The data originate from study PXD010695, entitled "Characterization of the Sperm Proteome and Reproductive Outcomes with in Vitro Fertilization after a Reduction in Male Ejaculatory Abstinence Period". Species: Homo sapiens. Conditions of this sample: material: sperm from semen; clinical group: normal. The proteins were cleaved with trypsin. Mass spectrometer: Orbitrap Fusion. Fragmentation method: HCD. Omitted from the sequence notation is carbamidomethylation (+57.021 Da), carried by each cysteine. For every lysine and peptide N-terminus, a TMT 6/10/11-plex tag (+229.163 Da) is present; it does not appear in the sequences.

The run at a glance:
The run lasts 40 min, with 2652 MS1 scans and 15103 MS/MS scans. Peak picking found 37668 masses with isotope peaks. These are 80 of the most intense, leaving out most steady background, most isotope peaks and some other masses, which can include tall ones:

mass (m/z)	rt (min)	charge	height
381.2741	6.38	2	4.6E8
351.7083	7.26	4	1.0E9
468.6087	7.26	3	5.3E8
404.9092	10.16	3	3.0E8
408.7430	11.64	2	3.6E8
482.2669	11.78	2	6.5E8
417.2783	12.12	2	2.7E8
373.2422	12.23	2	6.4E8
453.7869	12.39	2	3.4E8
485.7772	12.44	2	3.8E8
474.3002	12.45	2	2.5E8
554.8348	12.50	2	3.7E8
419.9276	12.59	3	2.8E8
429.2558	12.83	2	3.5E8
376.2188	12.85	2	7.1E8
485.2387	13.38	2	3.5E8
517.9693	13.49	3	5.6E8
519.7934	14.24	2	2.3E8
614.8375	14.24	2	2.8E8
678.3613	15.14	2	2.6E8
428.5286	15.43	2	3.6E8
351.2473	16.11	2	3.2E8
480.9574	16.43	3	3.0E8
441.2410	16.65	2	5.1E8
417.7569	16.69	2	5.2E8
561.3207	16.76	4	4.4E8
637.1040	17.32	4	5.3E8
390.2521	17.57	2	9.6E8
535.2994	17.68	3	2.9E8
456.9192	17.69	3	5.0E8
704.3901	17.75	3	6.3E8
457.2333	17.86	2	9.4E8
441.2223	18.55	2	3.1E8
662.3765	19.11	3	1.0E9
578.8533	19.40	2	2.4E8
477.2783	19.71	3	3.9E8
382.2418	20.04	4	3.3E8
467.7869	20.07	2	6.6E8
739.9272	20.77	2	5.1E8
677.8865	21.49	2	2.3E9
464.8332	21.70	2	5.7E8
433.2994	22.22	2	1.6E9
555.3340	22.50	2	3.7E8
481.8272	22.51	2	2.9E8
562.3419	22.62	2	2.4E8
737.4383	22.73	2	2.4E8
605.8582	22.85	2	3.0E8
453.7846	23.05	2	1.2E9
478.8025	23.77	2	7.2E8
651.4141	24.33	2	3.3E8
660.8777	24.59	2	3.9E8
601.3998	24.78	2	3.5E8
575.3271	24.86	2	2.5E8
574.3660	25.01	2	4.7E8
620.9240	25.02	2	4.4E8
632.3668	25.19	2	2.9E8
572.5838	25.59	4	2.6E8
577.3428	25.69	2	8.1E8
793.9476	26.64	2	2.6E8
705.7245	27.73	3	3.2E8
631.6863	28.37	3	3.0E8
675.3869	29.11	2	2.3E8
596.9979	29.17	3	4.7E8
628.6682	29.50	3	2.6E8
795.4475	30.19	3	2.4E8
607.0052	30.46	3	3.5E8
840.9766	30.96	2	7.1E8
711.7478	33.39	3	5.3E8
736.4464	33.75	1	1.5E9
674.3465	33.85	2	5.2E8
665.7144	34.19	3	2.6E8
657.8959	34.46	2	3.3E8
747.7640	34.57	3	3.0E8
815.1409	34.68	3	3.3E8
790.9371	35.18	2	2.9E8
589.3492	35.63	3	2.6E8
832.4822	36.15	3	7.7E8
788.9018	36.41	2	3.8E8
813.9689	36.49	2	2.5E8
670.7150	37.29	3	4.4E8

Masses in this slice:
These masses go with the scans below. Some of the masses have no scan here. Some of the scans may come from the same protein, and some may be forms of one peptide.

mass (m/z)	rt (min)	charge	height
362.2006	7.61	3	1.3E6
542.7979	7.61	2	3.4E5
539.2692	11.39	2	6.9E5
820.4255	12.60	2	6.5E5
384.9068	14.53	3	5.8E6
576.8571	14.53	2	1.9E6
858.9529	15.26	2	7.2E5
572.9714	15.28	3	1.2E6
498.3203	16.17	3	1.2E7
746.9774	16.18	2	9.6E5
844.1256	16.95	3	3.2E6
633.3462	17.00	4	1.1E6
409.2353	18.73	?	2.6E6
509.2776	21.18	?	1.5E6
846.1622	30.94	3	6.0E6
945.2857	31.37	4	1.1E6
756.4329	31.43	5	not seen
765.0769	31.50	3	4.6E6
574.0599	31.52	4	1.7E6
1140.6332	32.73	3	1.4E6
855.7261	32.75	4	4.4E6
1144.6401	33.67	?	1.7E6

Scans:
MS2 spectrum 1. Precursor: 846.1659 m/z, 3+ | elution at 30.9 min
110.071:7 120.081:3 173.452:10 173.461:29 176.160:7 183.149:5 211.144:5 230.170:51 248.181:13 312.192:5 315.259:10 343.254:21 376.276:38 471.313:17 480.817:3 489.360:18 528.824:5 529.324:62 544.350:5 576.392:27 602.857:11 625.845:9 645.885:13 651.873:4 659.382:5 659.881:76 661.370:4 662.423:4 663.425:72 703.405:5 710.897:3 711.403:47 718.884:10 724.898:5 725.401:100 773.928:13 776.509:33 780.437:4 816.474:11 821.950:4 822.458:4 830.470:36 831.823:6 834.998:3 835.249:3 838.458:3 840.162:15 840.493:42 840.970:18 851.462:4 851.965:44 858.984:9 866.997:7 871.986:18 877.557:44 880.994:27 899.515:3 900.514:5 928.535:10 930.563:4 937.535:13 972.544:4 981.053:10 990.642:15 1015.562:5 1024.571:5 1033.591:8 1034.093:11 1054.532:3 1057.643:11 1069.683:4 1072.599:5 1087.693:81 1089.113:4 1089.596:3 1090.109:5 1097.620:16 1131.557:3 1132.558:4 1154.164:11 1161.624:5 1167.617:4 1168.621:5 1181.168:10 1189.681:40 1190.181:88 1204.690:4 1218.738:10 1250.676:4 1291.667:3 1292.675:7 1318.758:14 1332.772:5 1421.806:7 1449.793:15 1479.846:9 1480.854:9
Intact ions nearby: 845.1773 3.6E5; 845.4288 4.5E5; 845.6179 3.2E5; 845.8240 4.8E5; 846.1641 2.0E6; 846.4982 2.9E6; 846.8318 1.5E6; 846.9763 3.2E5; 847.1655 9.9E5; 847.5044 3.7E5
Potential peptides: {"LQGGKDFNMPLTISSLK": "99%"}
Peaks accounted for: 376.276 [y1] | 489.360 [y2] | 576.392 [y3] | 663.425 [y4] | 776.509 [y5] | 877.557 [y6] | 990.642 [y7] | 1087.693 [y8] | 544.350 [y8^2] | 1218.738 [y9] | 1332.772 [y10] | 1479.846 [y11] | 1033.591 [y15^2] | 1097.620 [y16^2] | 343.254 [b1] | 471.313 [b2] | 1057.643 [b6] | 529.324 [b6^2] | 602.857 [b7^2] | 1318.758 [b8] | 659.881 [b8^2] | 1449.793 [b9] | 725.401 [b9^2] | 773.928 [b10^2] | 830.470 [b11^2] | 880.994 [b12^2] | 937.535 [b13^2] | 981.053 [b14^2] | 1024.571 [b15^2] | 1069.683 [y8-18] | 1089.113 [y16-17^2] | 821.950 [b11-17^2] | 871.986 [b12-18^2] | 928.535 [b13-18^2] | 972.544 [b14-17^2] | 1015.562 [b15-18^2] | 1072.599 [b16-17^2] | 315.259 [a1] | 1421.806 [a9] | 840.162 [prec-18^3] | 840.493 [prec-17^3] | 183.149 [internal PL-28] | 211.144 [internal PL] | 312.192 [internal PLT] | 120.081 [imm. F] | 230.170 [tag ion] | 822.458 [b11-17^2 iso1] | 1034.093 [y15^2 iso1] | 1480.854 [y11 iso1]

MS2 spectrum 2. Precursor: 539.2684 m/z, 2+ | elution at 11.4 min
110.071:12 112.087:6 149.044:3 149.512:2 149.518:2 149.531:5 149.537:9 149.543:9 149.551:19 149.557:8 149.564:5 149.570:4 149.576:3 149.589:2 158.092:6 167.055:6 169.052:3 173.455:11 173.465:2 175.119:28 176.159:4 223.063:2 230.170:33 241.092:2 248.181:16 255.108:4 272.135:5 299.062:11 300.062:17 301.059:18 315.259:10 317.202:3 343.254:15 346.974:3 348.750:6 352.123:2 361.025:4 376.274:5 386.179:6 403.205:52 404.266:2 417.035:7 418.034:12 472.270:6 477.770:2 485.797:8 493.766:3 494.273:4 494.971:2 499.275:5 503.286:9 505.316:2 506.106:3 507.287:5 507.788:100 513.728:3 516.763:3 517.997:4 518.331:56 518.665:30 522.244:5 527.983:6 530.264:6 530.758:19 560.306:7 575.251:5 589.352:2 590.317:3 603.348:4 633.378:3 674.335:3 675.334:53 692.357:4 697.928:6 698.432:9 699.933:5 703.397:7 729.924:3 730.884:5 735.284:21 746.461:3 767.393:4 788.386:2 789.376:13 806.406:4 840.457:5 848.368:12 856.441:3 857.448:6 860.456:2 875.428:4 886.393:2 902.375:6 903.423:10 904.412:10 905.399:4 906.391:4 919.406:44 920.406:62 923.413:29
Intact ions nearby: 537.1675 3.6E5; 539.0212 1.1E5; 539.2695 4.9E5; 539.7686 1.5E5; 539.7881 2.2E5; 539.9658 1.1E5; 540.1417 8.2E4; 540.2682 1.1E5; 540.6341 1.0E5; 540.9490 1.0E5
Potential peptides: {"LCGDNNR": "99%"}
Peaks accounted for: 175.119 [y1] | 403.205 [y3] | 575.251 [y5] | 735.284 [y6] | 343.254 [b1] | 503.286 [b2] | 560.306 [b3] | 675.334 [b4] | 789.376 [b5] | 903.423 [b6] | 158.092 [y1-17] | 272.135 [y2-17] | 386.179 [y3-17] | 886.393 [b6-17] | 315.259 [a1] | 875.428 [a6] | 530.264 [prec-18^2] | 530.758 [prec-17^2] | 112.087 [imm. R-17] | 230.170 [tag ion]

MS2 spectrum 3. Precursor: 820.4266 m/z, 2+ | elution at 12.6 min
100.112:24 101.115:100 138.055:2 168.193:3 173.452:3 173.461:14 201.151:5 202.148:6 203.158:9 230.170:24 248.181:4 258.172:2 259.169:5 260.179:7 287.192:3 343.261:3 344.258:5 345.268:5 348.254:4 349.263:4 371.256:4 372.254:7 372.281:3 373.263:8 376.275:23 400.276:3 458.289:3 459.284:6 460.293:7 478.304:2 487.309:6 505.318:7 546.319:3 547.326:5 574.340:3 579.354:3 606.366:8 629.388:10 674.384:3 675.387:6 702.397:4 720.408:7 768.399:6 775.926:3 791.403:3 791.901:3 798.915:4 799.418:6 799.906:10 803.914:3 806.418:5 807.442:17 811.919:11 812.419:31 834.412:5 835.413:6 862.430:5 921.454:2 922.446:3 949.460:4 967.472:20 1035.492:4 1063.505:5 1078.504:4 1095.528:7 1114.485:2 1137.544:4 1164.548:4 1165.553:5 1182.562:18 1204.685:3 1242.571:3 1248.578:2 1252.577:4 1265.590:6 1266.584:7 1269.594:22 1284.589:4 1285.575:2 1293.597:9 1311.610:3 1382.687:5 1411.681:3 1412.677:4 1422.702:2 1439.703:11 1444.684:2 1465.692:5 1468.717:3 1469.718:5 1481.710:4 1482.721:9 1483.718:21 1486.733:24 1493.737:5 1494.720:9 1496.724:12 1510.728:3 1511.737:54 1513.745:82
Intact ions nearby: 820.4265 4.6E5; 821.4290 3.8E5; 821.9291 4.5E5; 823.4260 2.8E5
Potential peptides: no peptide assigned

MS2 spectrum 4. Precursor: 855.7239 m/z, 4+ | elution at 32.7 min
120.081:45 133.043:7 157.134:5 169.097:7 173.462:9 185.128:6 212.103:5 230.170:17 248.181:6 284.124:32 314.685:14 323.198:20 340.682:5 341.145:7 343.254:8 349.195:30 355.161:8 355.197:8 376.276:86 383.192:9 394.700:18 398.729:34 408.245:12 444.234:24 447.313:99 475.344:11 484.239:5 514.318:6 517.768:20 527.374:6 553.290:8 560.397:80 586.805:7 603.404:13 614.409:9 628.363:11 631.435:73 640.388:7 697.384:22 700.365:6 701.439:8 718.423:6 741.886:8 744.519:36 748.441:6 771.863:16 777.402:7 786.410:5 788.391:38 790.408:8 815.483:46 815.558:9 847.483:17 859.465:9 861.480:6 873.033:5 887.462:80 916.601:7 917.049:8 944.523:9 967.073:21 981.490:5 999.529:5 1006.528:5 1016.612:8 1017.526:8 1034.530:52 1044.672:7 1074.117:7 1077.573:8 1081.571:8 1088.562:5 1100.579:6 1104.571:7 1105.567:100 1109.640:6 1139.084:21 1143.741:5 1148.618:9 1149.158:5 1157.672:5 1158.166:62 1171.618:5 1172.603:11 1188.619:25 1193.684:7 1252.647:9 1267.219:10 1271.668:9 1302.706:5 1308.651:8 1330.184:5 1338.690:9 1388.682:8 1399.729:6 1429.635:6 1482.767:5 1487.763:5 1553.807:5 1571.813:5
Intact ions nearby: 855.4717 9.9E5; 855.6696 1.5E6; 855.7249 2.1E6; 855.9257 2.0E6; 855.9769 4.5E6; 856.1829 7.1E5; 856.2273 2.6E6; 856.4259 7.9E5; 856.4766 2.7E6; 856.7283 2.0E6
Potential peptides: {"LGNNCVFAPADVTSEKDVQTALALAK": "99%"}
Peaks accounted for: 376.276 [y1] | 447.313 [y2] | 560.397 [y3] | 631.435 [y4] | 744.519 [y5] | 815.558 [y6] | 916.601 [y7] | 1143.741 [y9] | 873.033 [y12^2] | 967.073 [y14^2] | 1016.612 [y15^2] | 1074.117 [y16^2] | 1109.640 [y17^2] | 1158.166 [y18^2] | 1193.684 [y19^2] | 1267.219 [y20^2] | 343.254 [b1] | 514.318 [b3] | 628.363 [b4] | 788.391 [b5] | 887.462 [b6] | 1034.530 [b7] | 1105.567 [b8] | 1388.682 [b11] | 1487.763 [b12] | 1081.571 [b16^2] | 1139.084 [b17^2] | 1188.619 [b18^2] | 1252.647 [b19^2] | 1338.690 [b21^2] | 614.409 [y4-17] | 1149.158 [y18-18^2] | 1330.184 [b21-17^2] | 859.465 [a6] | 1006.528 [a7] | 1077.573 [a8] | 157.134 [internal AL-28] | 169.097 [internal AP] | 185.128 [internal AL] | 284.124 [internal PAD] | 355.161 [internal APAD] | 383.192 [internal PADV] | 484.239 [internal PADVT] | 120.081 [imm. F] | 133.043 [imm. C(cam)] | 230.170 [tag ion]

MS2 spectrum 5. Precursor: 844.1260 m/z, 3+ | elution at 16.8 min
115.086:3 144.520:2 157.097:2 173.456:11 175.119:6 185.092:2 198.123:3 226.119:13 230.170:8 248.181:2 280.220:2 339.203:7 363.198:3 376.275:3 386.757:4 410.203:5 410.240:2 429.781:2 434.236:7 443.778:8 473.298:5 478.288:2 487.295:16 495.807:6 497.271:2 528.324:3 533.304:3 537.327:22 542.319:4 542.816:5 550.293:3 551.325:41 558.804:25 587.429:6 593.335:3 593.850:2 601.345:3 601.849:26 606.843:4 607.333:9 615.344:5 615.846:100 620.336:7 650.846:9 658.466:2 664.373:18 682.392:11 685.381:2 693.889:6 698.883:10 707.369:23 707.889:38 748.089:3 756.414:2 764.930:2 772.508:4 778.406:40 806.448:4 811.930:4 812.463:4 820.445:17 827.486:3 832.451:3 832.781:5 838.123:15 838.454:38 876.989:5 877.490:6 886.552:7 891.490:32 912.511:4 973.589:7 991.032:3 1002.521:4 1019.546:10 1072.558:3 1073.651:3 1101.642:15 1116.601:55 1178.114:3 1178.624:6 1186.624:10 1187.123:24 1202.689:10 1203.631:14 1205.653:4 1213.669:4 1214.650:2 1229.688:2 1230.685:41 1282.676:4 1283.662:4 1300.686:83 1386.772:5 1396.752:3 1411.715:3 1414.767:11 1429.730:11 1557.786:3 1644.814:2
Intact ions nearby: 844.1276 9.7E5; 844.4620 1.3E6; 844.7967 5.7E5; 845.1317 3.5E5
Potential peptides: {"KANNSQEPSPQLASSVASTR": "99%"}
Peaks accounted for: 175.119 [y1] | 363.198 [y3] | 434.236 [y4] | 533.304 [y5] | 620.336 [y6] | 707.369 [y7] | 778.406 [y8] | 891.490 [y9] | 1019.546 [y10] | 1116.601 [y11] | 558.804 [y11^2] | 1203.631 [y12] | 1300.686 [y13] | 650.846 [y13^2] | 1429.730 [y14] | 1557.786 [y15] | 1644.814 [y16] | 587.429 [b1] | 658.466 [b2] | 772.508 [b3] | 386.757 [b3^2] | 886.552 [b4] | 443.778 [b4^2] | 973.589 [b5] | 487.295 [b5^2] | 1101.642 [b6] | 551.325 [b6^2] | 1230.685 [b7] | 615.846 [b7^2] | 664.373 [b8^2] | 1414.767 [b9] | 707.889 [b9^2] | 756.414 [b10^2] | 820.445 [b11^2] | 876.989 [b12^2] | 912.511 [b13^2] | 1178.624 [b19^2] | 1002.521 [y10-17] | 550.293 [y11-17^2] | 1282.676 [y13-18] | 1283.662 [y13-17] | 1411.715 [y14-18] | 478.288 [b5-18^2] | 542.319 [b6-18^2] | 542.816 [b6-17^2] | 606.843 [b7-18^2] | 607.333 [b7-17^2] | 1396.752 [b9-18] | 698.883 [b9-18^2] | 811.930 [b11-17^2] | 991.032 [b15-17^2] | 1073.651 [a6] | 1202.689 [a7] | 1386.772 [a9] | 838.123 [prec-18^3] | 838.454 [prec-17^3] | 157.097 [internal PS-28] | 185.092 [internal PS] | 198.123 [internal PQ-28] | 226.119 [internal PQ] | 339.203 [internal PQL] | 410.203 [internal PSPQ] | 410.240 [internal PQLA] | 497.271 [internal PQLAS] | 230.170 [tag ion] | 877.490 [b12^2 iso1]

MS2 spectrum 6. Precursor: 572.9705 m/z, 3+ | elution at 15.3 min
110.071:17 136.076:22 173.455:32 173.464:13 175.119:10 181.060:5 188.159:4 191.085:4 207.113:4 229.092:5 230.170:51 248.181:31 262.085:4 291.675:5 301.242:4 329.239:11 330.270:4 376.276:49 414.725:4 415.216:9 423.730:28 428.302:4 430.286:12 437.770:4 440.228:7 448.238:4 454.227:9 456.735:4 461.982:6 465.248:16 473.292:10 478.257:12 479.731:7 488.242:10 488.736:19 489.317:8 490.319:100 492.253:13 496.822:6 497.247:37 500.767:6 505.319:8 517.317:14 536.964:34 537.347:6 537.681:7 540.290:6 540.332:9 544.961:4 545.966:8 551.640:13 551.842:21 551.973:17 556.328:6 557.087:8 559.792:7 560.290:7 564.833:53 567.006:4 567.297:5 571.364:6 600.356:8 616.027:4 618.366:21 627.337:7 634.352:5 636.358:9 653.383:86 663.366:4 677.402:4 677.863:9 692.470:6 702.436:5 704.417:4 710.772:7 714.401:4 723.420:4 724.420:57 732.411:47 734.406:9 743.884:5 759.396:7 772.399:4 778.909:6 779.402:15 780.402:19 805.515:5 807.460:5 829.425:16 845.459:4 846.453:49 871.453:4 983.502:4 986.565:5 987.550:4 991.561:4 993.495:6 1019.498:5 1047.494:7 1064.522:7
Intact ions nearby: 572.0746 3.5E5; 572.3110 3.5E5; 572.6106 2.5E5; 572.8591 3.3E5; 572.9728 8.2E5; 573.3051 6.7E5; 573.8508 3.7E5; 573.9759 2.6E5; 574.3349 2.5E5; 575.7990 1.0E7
Potential peptides: {"VTSTNNM[Oxidation]AYNK": "99%"}
Peaks accounted for: 376.276 [y1] | 490.319 [y2] | 653.383 [y3] | 724.420 [y4] | 871.453 [y5] | 329.239 [b1] | 430.286 [b2] | 517.317 [b3] | 618.366 [b4] | 732.411 [b5] | 846.453 [b6] | 993.495 [b7] | 1064.522 [b8] | 473.292 [y2-17] | 636.358 [y3-17] | 807.460 [y5-64] | 600.356 [b4-18] | 714.401 [b5-18] | 829.425 [b6-17] | 1047.494 [b8-17] | 301.242 [a1] | 704.417 [a5] | 551.640 [prec-64^3] | 567.297 [prec-17^3] | 229.092 [internal NN] | 262.085 [internal NM[Oxidation]] | 136.076 [imm. Y] | 230.170 [tag ion] | 551.973 [prec-64^3 iso1]

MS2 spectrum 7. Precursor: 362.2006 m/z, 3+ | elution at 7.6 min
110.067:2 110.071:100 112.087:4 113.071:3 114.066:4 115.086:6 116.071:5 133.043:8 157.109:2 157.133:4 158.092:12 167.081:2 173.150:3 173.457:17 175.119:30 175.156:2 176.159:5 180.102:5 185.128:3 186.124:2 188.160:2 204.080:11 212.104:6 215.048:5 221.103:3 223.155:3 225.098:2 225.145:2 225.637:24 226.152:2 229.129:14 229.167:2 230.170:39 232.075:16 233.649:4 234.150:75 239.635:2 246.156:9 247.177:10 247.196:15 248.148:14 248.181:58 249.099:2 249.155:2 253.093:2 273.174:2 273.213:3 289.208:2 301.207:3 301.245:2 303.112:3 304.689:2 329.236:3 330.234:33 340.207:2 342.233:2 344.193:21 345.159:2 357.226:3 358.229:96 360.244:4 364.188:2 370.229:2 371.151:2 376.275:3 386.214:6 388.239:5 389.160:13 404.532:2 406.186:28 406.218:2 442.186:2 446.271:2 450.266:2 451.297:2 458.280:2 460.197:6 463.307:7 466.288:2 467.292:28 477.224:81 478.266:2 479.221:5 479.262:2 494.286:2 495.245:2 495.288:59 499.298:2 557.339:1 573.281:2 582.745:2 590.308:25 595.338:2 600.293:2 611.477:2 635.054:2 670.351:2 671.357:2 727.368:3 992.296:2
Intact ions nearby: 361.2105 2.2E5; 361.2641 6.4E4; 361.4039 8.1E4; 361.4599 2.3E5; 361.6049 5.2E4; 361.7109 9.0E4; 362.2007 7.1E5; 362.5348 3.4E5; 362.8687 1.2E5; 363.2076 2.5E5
Potential peptides: {"QHLACAR": "99%"}
Peaks accounted for: 175.119 [y1] | 246.156 [y2] | 406.186 [y3] | 477.224 [y4] | 590.308 [y5] | 727.368 [y6] | 364.188 [y6^2] | 358.229 [b1] | 495.288 [b2] | 248.148 [b2^2] | 304.689 [b3^2] | 340.207 [b4^2] | 157.109 [y1-18] | 158.092 [y1-17] | 229.129 [y2-17] | 389.160 [y3-17] | 460.197 [y4-17] | 573.281 [y5-17] | 478.266 [b2-17] | 239.635 [b2-17^2] | 330.234 [a1] | 467.292 [a2] | 157.133 [internal LA-28] | 185.128 [internal LA] | 204.080 [internal AC-28] | 232.075 [internal AC] | 303.112 [internal ACA] | 345.159 [internal LAC] | 110.071 [imm. H] | 112.087 [imm. R-17] | 133.043 [imm. C(cam)] | 230.170 [tag ion]

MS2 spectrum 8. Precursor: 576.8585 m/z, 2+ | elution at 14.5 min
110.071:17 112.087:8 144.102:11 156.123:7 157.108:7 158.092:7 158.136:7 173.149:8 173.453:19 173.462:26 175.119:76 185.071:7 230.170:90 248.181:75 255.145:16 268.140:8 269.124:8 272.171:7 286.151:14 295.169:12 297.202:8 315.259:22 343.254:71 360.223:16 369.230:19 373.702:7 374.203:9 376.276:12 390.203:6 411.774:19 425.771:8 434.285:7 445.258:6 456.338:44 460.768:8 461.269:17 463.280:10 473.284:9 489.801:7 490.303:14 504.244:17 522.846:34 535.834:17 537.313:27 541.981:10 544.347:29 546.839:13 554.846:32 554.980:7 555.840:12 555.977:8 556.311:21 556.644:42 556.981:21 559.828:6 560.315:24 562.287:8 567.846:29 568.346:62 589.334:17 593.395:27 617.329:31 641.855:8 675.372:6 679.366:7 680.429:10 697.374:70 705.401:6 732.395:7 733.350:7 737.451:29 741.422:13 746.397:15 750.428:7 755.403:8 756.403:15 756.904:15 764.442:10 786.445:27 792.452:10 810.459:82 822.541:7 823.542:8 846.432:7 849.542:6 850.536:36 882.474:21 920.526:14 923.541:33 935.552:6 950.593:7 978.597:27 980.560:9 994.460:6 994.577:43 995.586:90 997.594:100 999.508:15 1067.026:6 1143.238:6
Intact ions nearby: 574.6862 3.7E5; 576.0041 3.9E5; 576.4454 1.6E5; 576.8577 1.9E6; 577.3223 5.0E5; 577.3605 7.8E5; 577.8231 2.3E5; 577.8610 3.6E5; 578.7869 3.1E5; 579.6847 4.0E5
Potential peptides: {"LIHSGIQR": "99%"}
Peaks accounted for: 175.119 [y1] | 473.284 [y4] | 560.315 [y5] | 697.374 [y6] | 810.459 [y7] | 343.254 [b1] | 456.338 [b2] | 593.395 [b3] | 680.429 [b4] | 737.451 [b5] | 369.230 [b5^2] | 850.536 [b6] | 425.771 [b6^2] | 978.597 [b7] | 489.801 [b7^2] | 157.108 [y1-18] | 158.092 [y1-17] | 286.151 [y2-17] | 679.366 [y6-18] | 792.452 [y7-18] | 360.223 [b5-18^2] | 315.259 [a1] | 822.541 [a6] | 950.593 [a7] | 567.846 [prec-18^2] | 568.346 [prec-17^2] | 110.071 [imm. H] | 112.087 [imm. R-17] | 230.170 [tag ion] | 823.542 [a6 iso1]
Likely also present: CNIPPAPR, 2+, precursor 577.32. Ions: 272.171 [y2] | 504.244 [b2] | 537.313 [y5] | 617.329 [b3] | 764.442 [y7] | 882.474 [b6]

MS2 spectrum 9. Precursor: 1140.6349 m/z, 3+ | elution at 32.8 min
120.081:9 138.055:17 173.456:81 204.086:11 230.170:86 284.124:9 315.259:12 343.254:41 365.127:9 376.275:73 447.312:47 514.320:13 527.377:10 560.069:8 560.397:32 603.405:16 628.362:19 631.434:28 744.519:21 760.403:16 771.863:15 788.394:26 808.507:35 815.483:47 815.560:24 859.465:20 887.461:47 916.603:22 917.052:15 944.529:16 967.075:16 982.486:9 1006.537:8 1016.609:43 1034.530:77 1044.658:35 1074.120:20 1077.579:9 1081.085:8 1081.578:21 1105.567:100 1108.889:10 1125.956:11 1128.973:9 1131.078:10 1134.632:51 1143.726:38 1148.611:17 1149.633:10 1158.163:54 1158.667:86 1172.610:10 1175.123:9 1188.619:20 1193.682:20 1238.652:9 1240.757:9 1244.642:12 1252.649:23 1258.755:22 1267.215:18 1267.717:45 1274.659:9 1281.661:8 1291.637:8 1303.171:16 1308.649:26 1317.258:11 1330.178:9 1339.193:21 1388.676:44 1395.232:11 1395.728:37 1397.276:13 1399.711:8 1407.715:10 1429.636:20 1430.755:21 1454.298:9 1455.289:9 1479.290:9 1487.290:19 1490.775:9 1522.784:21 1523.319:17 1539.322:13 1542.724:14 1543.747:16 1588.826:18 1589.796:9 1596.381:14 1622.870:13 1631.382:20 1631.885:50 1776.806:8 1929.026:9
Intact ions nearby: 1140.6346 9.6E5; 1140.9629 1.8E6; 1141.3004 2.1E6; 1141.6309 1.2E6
The same neutral mass as scan 4, in a different charge state and at about the same time. Shared peaks include that scan's y7, y9, y14^2, y15^2, y16^2, y18^2, y19^2 and y20^2.
Potential peptides: {"LGNNCVFAPADVTSEKDVQTALALAK": "99%"}
Peaks accounted for: 376.275 [y1] | 447.312 [y2] | 560.397 [y3] | 631.434 [y4] | 744.519 [y5] | 815.560 [y6] | 916.603 [y7] | 1044.658 [y8] | 1143.726 [y9] | 1258.755 [y10] | 808.507 [y11^2] | 967.075 [y14^2] | 1016.609 [y15^2] | 1074.120 [y16^2] | 1158.163 [y18^2] | 1193.682 [y19^2] | 1267.215 [y20^2] | 1539.322 [y25^2] | 343.254 [b1] | 514.320 [b3] | 628.362 [b4] | 788.394 [b5] | 887.461 [b6] | 1034.530 [b7] | 1105.567 [b8] | 1388.676 [b11] | 1081.578 [b16^2] | 1188.619 [b18^2] | 1252.649 [b19^2] | 1303.171 [b20^2] | 1395.232 [b22^2] | 1430.755 [b23^2] | 1487.290 [b24^2] | 1240.757 [y10-18] | 1330.178 [b21-17^2] | 315.259 [a1] | 760.403 [a5] | 859.465 [a6] | 1006.537 [a7] | 1077.579 [a8] | 1134.632 [prec-18^3] | 284.124 [internal PAD] | 120.081 [imm. F] | 230.170 [tag ion] | 1158.667 [y18^2 iso1] | 1267.717 [y20^2 iso1]

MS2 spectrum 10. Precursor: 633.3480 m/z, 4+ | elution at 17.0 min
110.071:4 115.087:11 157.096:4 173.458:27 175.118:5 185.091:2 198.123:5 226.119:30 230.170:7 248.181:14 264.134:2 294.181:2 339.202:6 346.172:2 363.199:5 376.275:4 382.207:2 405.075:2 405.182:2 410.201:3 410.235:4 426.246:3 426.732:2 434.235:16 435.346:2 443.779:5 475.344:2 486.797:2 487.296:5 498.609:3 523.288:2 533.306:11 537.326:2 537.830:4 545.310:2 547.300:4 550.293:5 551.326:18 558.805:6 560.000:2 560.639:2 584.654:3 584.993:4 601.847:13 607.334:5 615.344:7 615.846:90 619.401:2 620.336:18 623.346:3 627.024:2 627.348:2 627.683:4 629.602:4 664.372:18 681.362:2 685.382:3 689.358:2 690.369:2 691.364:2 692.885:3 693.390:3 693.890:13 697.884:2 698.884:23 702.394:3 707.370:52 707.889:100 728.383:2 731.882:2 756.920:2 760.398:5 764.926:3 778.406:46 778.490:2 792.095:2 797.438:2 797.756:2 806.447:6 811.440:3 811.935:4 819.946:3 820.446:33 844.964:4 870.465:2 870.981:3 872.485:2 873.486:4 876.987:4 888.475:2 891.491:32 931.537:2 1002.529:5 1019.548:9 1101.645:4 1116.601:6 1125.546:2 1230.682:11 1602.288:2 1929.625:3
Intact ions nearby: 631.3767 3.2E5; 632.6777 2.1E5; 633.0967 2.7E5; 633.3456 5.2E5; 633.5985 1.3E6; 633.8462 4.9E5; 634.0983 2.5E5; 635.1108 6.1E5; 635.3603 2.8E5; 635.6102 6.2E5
Same neutral mass as scan 5, at another charge and at about the same time. Shared peaks include that scan's y5, y6, y7, y8, y9, y10, y11 and y11^2.
Potential peptides: {"KANNSQEPSPQLASSVASTR": "99%"}
Peaks accounted for: 175.118 [y1] | 363.199 [y3] | 434.235 [y4] | 533.306 [y5] | 620.336 [y6] | 707.370 [y7] | 778.406 [y8] | 891.491 [y9] | 1019.548 [y10] | 1116.601 [y11] | 558.805 [y11^2] | 443.779 [b4^2] | 487.296 [b5^2] | 1101.645 [b6] | 551.326 [b6^2] | 1230.682 [b7] | 615.846 [b7^2] | 664.372 [b8^2] | 707.889 [b9^2] | 820.446 [b11^2] | 876.987 [b12^2] | 346.172 [y3-17] | 689.358 [y7-18] | 760.398 [y8-18] | 873.486 [y9-18] | 1002.529 [y10-17] | 550.293 [y11-17^2] | 607.334 [b7-17^2] | 698.884 [b9-18^2] | 811.440 [b11-18^2] | 811.935 [b11-17^2] | 157.096 [internal PS-28] | 185.091 [internal PS] | 198.123 [internal PQ-28] | 226.119 [internal PQ] | 339.202 [internal PQL] | 410.201 [internal PSPQ] | 523.288 [internal PSPQL] | 230.170 [tag ion]

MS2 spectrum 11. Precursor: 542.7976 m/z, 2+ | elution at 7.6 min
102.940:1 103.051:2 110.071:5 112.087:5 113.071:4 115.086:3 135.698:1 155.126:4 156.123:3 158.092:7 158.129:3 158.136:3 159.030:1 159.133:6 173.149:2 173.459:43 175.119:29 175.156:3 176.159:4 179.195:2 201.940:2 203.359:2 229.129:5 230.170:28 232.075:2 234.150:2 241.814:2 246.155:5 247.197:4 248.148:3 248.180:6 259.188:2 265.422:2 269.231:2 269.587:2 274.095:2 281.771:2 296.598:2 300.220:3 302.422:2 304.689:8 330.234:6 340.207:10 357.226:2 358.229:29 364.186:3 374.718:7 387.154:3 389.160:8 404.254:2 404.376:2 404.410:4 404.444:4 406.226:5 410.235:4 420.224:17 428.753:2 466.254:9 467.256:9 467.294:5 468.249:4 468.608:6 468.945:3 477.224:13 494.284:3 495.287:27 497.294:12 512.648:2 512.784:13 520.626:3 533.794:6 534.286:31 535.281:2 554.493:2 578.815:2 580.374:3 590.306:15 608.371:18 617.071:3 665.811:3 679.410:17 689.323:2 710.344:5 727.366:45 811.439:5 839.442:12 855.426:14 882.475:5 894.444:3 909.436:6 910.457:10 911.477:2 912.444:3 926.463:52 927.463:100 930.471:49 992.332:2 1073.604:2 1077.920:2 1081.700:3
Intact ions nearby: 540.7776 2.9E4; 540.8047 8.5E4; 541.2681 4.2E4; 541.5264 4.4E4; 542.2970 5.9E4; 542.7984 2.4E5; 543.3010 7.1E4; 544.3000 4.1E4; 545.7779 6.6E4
Same neutral mass as scan 7, at another charge and at about the same time. Recurring here: that scan's b2, b4^2, y1, y2, y4, y5, y6 and y6^2.
Potential peptides: {"QHLACAR": "99%"}
Peaks accounted for: 175.119 [y1] | 246.155 [y2] | 477.224 [y4] | 590.306 [y5] | 727.366 [y6] | 364.186 [y6^2] | 358.229 [b1] | 495.287 [b2] | 608.371 [b3] | 679.410 [b4] | 340.207 [b4^2] | 839.442 [b5] | 420.224 [b5^2] | 158.092 [y1-17] | 229.129 [y2-17] | 389.160 [y3-17] | 710.344 [y6-17] | 330.234 [a1] | 467.294 [a2] | 580.374 [a3] | 811.439 [a5] | 533.794 [prec-18^2] | 534.286 [prec-17^2] | 110.071 [imm. H] | 112.087 [imm. R-17] | 230.170 [tag ion]

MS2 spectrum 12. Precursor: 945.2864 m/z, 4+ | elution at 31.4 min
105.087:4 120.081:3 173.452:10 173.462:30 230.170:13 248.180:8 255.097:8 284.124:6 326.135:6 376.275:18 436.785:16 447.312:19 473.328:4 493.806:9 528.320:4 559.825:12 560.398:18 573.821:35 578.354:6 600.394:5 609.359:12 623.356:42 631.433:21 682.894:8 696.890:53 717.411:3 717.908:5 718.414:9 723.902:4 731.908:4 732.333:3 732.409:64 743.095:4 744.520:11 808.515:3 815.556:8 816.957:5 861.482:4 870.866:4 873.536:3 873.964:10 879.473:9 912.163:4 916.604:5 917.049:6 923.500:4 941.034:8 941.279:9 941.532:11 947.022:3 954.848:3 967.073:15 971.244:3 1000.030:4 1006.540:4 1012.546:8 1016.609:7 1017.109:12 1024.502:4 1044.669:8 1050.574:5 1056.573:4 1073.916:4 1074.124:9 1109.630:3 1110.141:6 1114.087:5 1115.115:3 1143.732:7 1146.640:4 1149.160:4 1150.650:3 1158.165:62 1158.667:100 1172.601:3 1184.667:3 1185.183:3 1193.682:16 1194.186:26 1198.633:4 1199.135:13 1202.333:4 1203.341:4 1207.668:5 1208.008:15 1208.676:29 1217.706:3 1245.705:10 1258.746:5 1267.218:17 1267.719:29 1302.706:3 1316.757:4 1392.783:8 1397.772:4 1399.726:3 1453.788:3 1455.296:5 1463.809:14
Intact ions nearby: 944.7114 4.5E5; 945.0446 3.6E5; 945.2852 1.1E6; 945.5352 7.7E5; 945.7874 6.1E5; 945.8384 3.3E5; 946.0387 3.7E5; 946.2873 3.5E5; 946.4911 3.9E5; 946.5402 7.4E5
Against scan 9, the neutral mass is about 358.23 Da heavier. The peaks in common include scan 9's y9, y11^2, y14^2, y15^2, y16^2, y18^2, y19^2 and y20^2. Moved by the same mass: scan 9's b5 to 1146.640 (b6 here), b6 to 1245.705 (b7 here), b7 to 1392.783 (b8 here), b8 to 1463.809 (b9 here).
Potential peptides: {"KLGN[Deamidated]NCVFAPADVTSEKDVQTALALAK": "95%"}
Peaks accounted for: 376.275 [y1] | 447.312 [y2] | 560.398 [y3] | 631.433 [y4] | 744.520 [y5] | 815.556 [y6] | 916.604 [y7] | 1044.669 [y8] | 1143.732 [y9] | 808.515 [y11^2] | 967.073 [y14^2] | 1016.609 [y15^2] | 1074.124 [y16^2] | 1109.630 [y17^2] | 1158.165 [y18^2] | 1193.682 [y19^2] | 1267.218 [y20^2] | 1316.757 [y21^2] | 1453.788 [y23^2] | 436.785 [b4^2] | 493.806 [b5^2] | 1146.640 [b6] | 573.821 [b6^2] | 1245.705 [b7] | 623.356 [b7^2] | 1392.783 [b8] | 696.890 [b8^2] | 1463.809 [b9] | 732.409 [b9^2] | 873.964 [b12^2] | 923.500 [b13^2] | 912.163 [b19^3] | 954.848 [b20^3] | 1149.160 [y18-18^2] | 723.902 [b9-17^2] | 1217.706 [a7] | 941.034 [prec-17^4] | 284.124 [internal PAD] | 120.081 [imm. F] | 230.170 [tag ion] | 941.279 [prec-17^4 iso1] | 941.532 [prec-17^4 iso2] | 1017.109 [y15^2 iso1] | 1110.141 [y17^2 iso1] | 1158.667 [y18^2 iso1] | 1194.186 [y19^2 iso1] | 1267.719 [y20^2 iso1]

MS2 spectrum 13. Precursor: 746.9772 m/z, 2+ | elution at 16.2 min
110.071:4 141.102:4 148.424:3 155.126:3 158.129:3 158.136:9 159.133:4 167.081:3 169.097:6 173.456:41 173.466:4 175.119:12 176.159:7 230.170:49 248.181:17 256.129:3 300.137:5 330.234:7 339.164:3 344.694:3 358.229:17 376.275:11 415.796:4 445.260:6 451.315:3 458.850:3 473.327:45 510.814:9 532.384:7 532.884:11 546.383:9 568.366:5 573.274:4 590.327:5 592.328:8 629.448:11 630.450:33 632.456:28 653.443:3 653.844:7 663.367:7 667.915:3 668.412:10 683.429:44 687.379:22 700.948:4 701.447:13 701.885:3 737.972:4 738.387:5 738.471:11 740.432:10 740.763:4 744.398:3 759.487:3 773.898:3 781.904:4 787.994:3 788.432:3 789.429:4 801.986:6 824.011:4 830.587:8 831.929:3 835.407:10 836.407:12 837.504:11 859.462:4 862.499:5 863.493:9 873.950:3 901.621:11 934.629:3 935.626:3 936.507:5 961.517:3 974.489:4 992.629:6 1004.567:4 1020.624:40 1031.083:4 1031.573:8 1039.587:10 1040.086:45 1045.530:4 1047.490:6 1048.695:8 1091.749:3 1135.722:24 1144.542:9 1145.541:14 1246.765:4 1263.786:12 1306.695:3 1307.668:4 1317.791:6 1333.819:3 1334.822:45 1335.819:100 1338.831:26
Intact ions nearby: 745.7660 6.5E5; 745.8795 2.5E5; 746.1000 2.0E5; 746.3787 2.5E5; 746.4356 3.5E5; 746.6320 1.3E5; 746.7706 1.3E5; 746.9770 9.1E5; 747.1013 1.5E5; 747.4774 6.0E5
Potential peptides: {"QSFAKPK": "99%"}
Peaks accounted for: 376.275 [y1] | 473.327 [y2] | 830.587 [y3] | 901.621 [y4] | 451.315 [y4^2] | 1048.695 [y5] | 1135.722 [y6] | 568.366 [y6^2] | 358.229 [b1] | 445.260 [b2] | 592.328 [b3] | 663.367 [b4] | 1020.624 [b5] | 510.814 [b5^2] | 330.234 [a1] | 992.629 [a5] | 737.972 [prec-18^2] | 230.170 [tag ion]
Likely also present: KKFPPDNSAPYGAR, 3+, precursor 745.77. Ions: 175.119 [y1] | 835.407 [y8] | 1047.490 [y10] | 1091.749 [b3] | 1144.542 [y11]

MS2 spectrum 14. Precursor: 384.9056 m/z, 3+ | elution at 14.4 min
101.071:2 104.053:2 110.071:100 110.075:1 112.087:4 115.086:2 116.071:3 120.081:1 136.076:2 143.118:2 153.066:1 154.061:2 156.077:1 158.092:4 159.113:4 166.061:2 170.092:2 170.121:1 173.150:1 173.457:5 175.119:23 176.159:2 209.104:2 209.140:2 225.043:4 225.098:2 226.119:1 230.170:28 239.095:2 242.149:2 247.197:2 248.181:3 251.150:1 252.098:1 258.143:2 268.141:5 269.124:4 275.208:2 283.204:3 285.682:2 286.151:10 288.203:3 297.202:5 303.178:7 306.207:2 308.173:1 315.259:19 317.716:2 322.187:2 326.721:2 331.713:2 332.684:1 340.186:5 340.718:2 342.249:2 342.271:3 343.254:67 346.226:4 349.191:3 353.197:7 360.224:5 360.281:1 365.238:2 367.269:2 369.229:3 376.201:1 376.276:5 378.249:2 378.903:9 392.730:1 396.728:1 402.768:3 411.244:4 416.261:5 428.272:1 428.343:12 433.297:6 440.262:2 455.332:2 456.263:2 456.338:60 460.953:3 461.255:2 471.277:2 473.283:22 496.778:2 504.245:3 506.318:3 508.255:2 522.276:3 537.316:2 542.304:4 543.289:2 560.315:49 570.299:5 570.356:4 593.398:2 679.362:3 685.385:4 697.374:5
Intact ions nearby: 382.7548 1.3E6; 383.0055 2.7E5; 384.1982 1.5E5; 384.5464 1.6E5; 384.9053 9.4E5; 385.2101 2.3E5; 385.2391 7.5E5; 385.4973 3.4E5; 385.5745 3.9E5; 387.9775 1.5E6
The same neutral mass as scan 8, in a different charge state and at about the same time. Recurring here: that scan's b1, b2, b3, b5^2, y1, y4, y5 and y6.
Potential peptides: {"LIHSGIQR": "99%"}
Peaks accounted for: 175.119 [y1] | 303.178 [y2] | 416.261 [y3] | 473.283 [y4] | 560.315 [y5] | 697.374 [y6] | 349.191 [y6^2] | 343.254 [b1] | 456.338 [b2] | 593.398 [b3] | 297.202 [b3^2] | 340.718 [b4^2] | 369.229 [b5^2] | 158.092 [y1-17] | 286.151 [y2-17] | 542.304 [y5-18] | 543.289 [y5-17] | 679.362 [y6-18] | 340.186 [y6-18^2] | 396.728 [y7-18^2] | 331.713 [b4-18^2] | 360.224 [b5-18^2] | 315.259 [a1] | 428.343 [a2] | 378.903 [prec-18^3] | 225.098 [internal HS] | 242.149 [internal IQ] | 251.150 [internal IH] | 258.143 [internal SGI] | 101.071 [imm. Q] | 110.071 [imm. H] | 112.087 [imm. R-17] | 230.170 [tag ion]

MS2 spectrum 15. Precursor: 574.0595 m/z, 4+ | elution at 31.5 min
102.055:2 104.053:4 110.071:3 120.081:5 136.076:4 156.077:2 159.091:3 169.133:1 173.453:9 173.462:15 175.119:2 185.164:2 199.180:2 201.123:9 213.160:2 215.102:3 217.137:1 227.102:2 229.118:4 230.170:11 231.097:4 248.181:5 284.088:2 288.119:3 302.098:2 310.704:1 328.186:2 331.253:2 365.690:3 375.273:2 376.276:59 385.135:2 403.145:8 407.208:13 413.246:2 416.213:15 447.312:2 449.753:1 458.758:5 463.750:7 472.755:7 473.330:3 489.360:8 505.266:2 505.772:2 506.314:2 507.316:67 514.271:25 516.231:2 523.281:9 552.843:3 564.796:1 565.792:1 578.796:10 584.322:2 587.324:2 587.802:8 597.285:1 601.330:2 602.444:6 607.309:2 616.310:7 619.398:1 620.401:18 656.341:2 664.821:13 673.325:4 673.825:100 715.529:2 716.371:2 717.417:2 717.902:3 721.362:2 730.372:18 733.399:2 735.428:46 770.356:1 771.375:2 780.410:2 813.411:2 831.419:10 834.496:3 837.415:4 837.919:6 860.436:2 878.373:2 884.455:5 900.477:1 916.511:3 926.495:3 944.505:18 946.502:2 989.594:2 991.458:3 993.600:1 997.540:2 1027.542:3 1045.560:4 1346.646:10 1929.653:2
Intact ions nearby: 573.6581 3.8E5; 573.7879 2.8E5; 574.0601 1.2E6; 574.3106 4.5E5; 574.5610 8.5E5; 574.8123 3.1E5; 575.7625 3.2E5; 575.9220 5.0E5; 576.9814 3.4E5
Potential peptides: {"FHSETLTEGDLVDLMK": "99%"}
Peaks accounted for: 376.276 [y1] | 507.316 [y2] | 620.401 [y3] | 310.704 [y3^2] | 735.428 [y4] | 834.496 [y5] | 601.330 [b3] | 730.372 [b4] | 365.690 [b4^2] | 831.419 [b5] | 416.213 [b5^2] | 944.505 [b6] | 472.755 [b6^2] | 1045.560 [b7] | 523.281 [b7^2] | 587.802 [b8^2] | 616.310 [b9^2] | 1346.646 [b10] | 673.825 [b10^2] | 837.415 [b13^2] | 717.417 [y4-18] | 813.411 [b5-18] | 407.208 [b5-18^2] | 926.495 [b6-18] | 463.750 [b6-18^2] | 1027.542 [b7-18] | 514.271 [b7-18^2] | 578.796 [b8-18^2] | 607.309 [b9-18^2] | 664.821 [b10-18^2] | 721.362 [b11-18^2] | 916.511 [a6] | 185.164 [internal LV-28] | 201.123 [internal DL-28] | 213.160 [internal LV] | 215.102 [internal VD] | 229.118 [internal DL] | 231.097 [internal ET] | 284.088 [internal EGD-18] | 288.119 [internal TEG] | 302.098 [internal EGD] | 328.186 [internal DLV] | 403.145 [internal TEGD] | 102.055 [imm. E] | 104.053 [imm. M] | 110.071 [imm. H] | 120.081 [imm. F] | 230.170 [tag ion] | 837.919 [b13^2 iso1]

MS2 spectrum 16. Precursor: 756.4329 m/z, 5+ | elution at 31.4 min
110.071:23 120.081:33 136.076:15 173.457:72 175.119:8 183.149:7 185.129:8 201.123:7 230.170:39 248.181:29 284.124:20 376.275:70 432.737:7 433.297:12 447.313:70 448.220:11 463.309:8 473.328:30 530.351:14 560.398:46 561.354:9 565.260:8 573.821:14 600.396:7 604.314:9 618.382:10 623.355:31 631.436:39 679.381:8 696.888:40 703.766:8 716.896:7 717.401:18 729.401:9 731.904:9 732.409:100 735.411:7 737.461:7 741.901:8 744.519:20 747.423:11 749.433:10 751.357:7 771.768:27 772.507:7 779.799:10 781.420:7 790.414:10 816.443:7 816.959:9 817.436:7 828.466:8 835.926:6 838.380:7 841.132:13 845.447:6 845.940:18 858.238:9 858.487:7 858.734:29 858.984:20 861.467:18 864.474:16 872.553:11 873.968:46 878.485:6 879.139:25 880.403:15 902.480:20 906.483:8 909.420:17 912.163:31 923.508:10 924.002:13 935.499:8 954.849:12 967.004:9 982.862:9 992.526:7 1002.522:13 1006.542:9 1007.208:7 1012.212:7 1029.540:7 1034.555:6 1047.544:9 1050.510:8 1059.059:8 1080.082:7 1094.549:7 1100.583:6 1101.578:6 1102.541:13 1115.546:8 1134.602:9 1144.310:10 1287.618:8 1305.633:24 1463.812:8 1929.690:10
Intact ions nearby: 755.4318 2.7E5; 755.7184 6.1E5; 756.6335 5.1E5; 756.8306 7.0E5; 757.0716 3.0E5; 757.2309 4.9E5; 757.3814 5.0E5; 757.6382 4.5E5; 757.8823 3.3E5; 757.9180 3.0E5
The same neutral mass as scan 12, at another charge and at about the same time. Recurring here: that scan's b13^2, b19^3, b20^3, y1, y2, y3, y4 and y5.
Potential peptides: {"KLGN[Deamidated]NCVFAPADVTSEKDVQTALALAK": "80%", "KLGNN[Deamidated]CVFAPADVTSEKDVQTALALAK": "15%"}
Peaks accounted for (first sequence): 376.275 [y1] | 447.313 [y2] | 560.398 [y3] | 631.436 [y4] | 744.519 [y5] | 573.821 [b6^2] | 623.355 [b7^2] | 696.888 [b8^2] | 1463.812 [b9] | 732.409 [b9^2] | 873.968 [b12^2] | 923.508 [b13^2] | 879.139 [b18^3] | 912.163 [b19^3] | 954.849 [b20^3] | 1012.212 [b22^3] | 284.124 [internal PAD] | 120.081 [imm. F] | 230.170 [tag ion]

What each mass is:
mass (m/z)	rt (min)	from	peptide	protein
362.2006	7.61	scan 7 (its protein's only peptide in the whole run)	QHLACAR	NFKBIE (rests on one peptide)
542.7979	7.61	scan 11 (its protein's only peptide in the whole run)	QHLACAR	NFKBIE (rests on one peptide)
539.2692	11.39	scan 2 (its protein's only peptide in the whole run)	LCGDNNR	AP1G2 (rests on one peptide)
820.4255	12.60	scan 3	no label	-
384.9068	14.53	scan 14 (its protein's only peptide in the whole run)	LIHSGIQR	FAM170A (rests on one peptide)
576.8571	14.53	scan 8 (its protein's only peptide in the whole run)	LIHSGIQR	FAM170A (rests on one peptide)
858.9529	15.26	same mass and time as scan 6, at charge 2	VTSTNNM[Oxidation]AYNK	PDLIM5
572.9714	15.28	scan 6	VTSTNNM[Oxidation]AYNK	PDLIM5
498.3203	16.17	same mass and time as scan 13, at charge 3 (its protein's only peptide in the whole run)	QSFAKPK	TWF1 (rests on one peptide)
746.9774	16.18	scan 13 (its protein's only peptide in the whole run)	QSFAKPK	TWF1 (rests on one peptide)
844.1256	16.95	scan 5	KANNSQEPSPQLASSVASTR	PDLIM5
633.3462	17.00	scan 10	KANNSQEPSPQLASSVASTR	PDLIM5
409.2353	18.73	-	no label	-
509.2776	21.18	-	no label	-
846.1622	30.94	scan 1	LQGGKDFNMPLTISSLK	PDLIM5
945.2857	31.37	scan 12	KLGN[Deamidated]NCVFAPADVTSEKDVQTALALAK	HSD17B10
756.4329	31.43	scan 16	KLGN[Deamidated]NCVFAPADVTSEKDVQTALALAK (site uncertain)	HSD17B10
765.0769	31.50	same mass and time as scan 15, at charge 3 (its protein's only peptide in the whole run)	FHSETLTEGDLVDLMK	CBR3 (rests on one peptide)
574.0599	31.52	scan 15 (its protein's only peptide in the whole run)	FHSETLTEGDLVDLMK	CBR3 (rests on one peptide)
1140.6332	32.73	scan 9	LGNNCVFAPADVTSEKDVQTALALAK	HSD17B10
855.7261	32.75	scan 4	LGNNCVFAPADVTSEKDVQTALALAK	HSD17B10
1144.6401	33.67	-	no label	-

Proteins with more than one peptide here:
- Scans 1, 5, 6 and 10: 3 peptides of PDZ and LIM domain protein 5 (PDLIM5, Q96HC4). These scans cover residues 18-34, 117-127 and 305-324 of its 596 residues.
- Scans 4, 9, 12 and 16: 2 peptides of 3-hydroxyacyl-CoA dehydrogenase type-2 (HSD17B10, Q99714). These scans cover residues 53-79 of its 261 residues.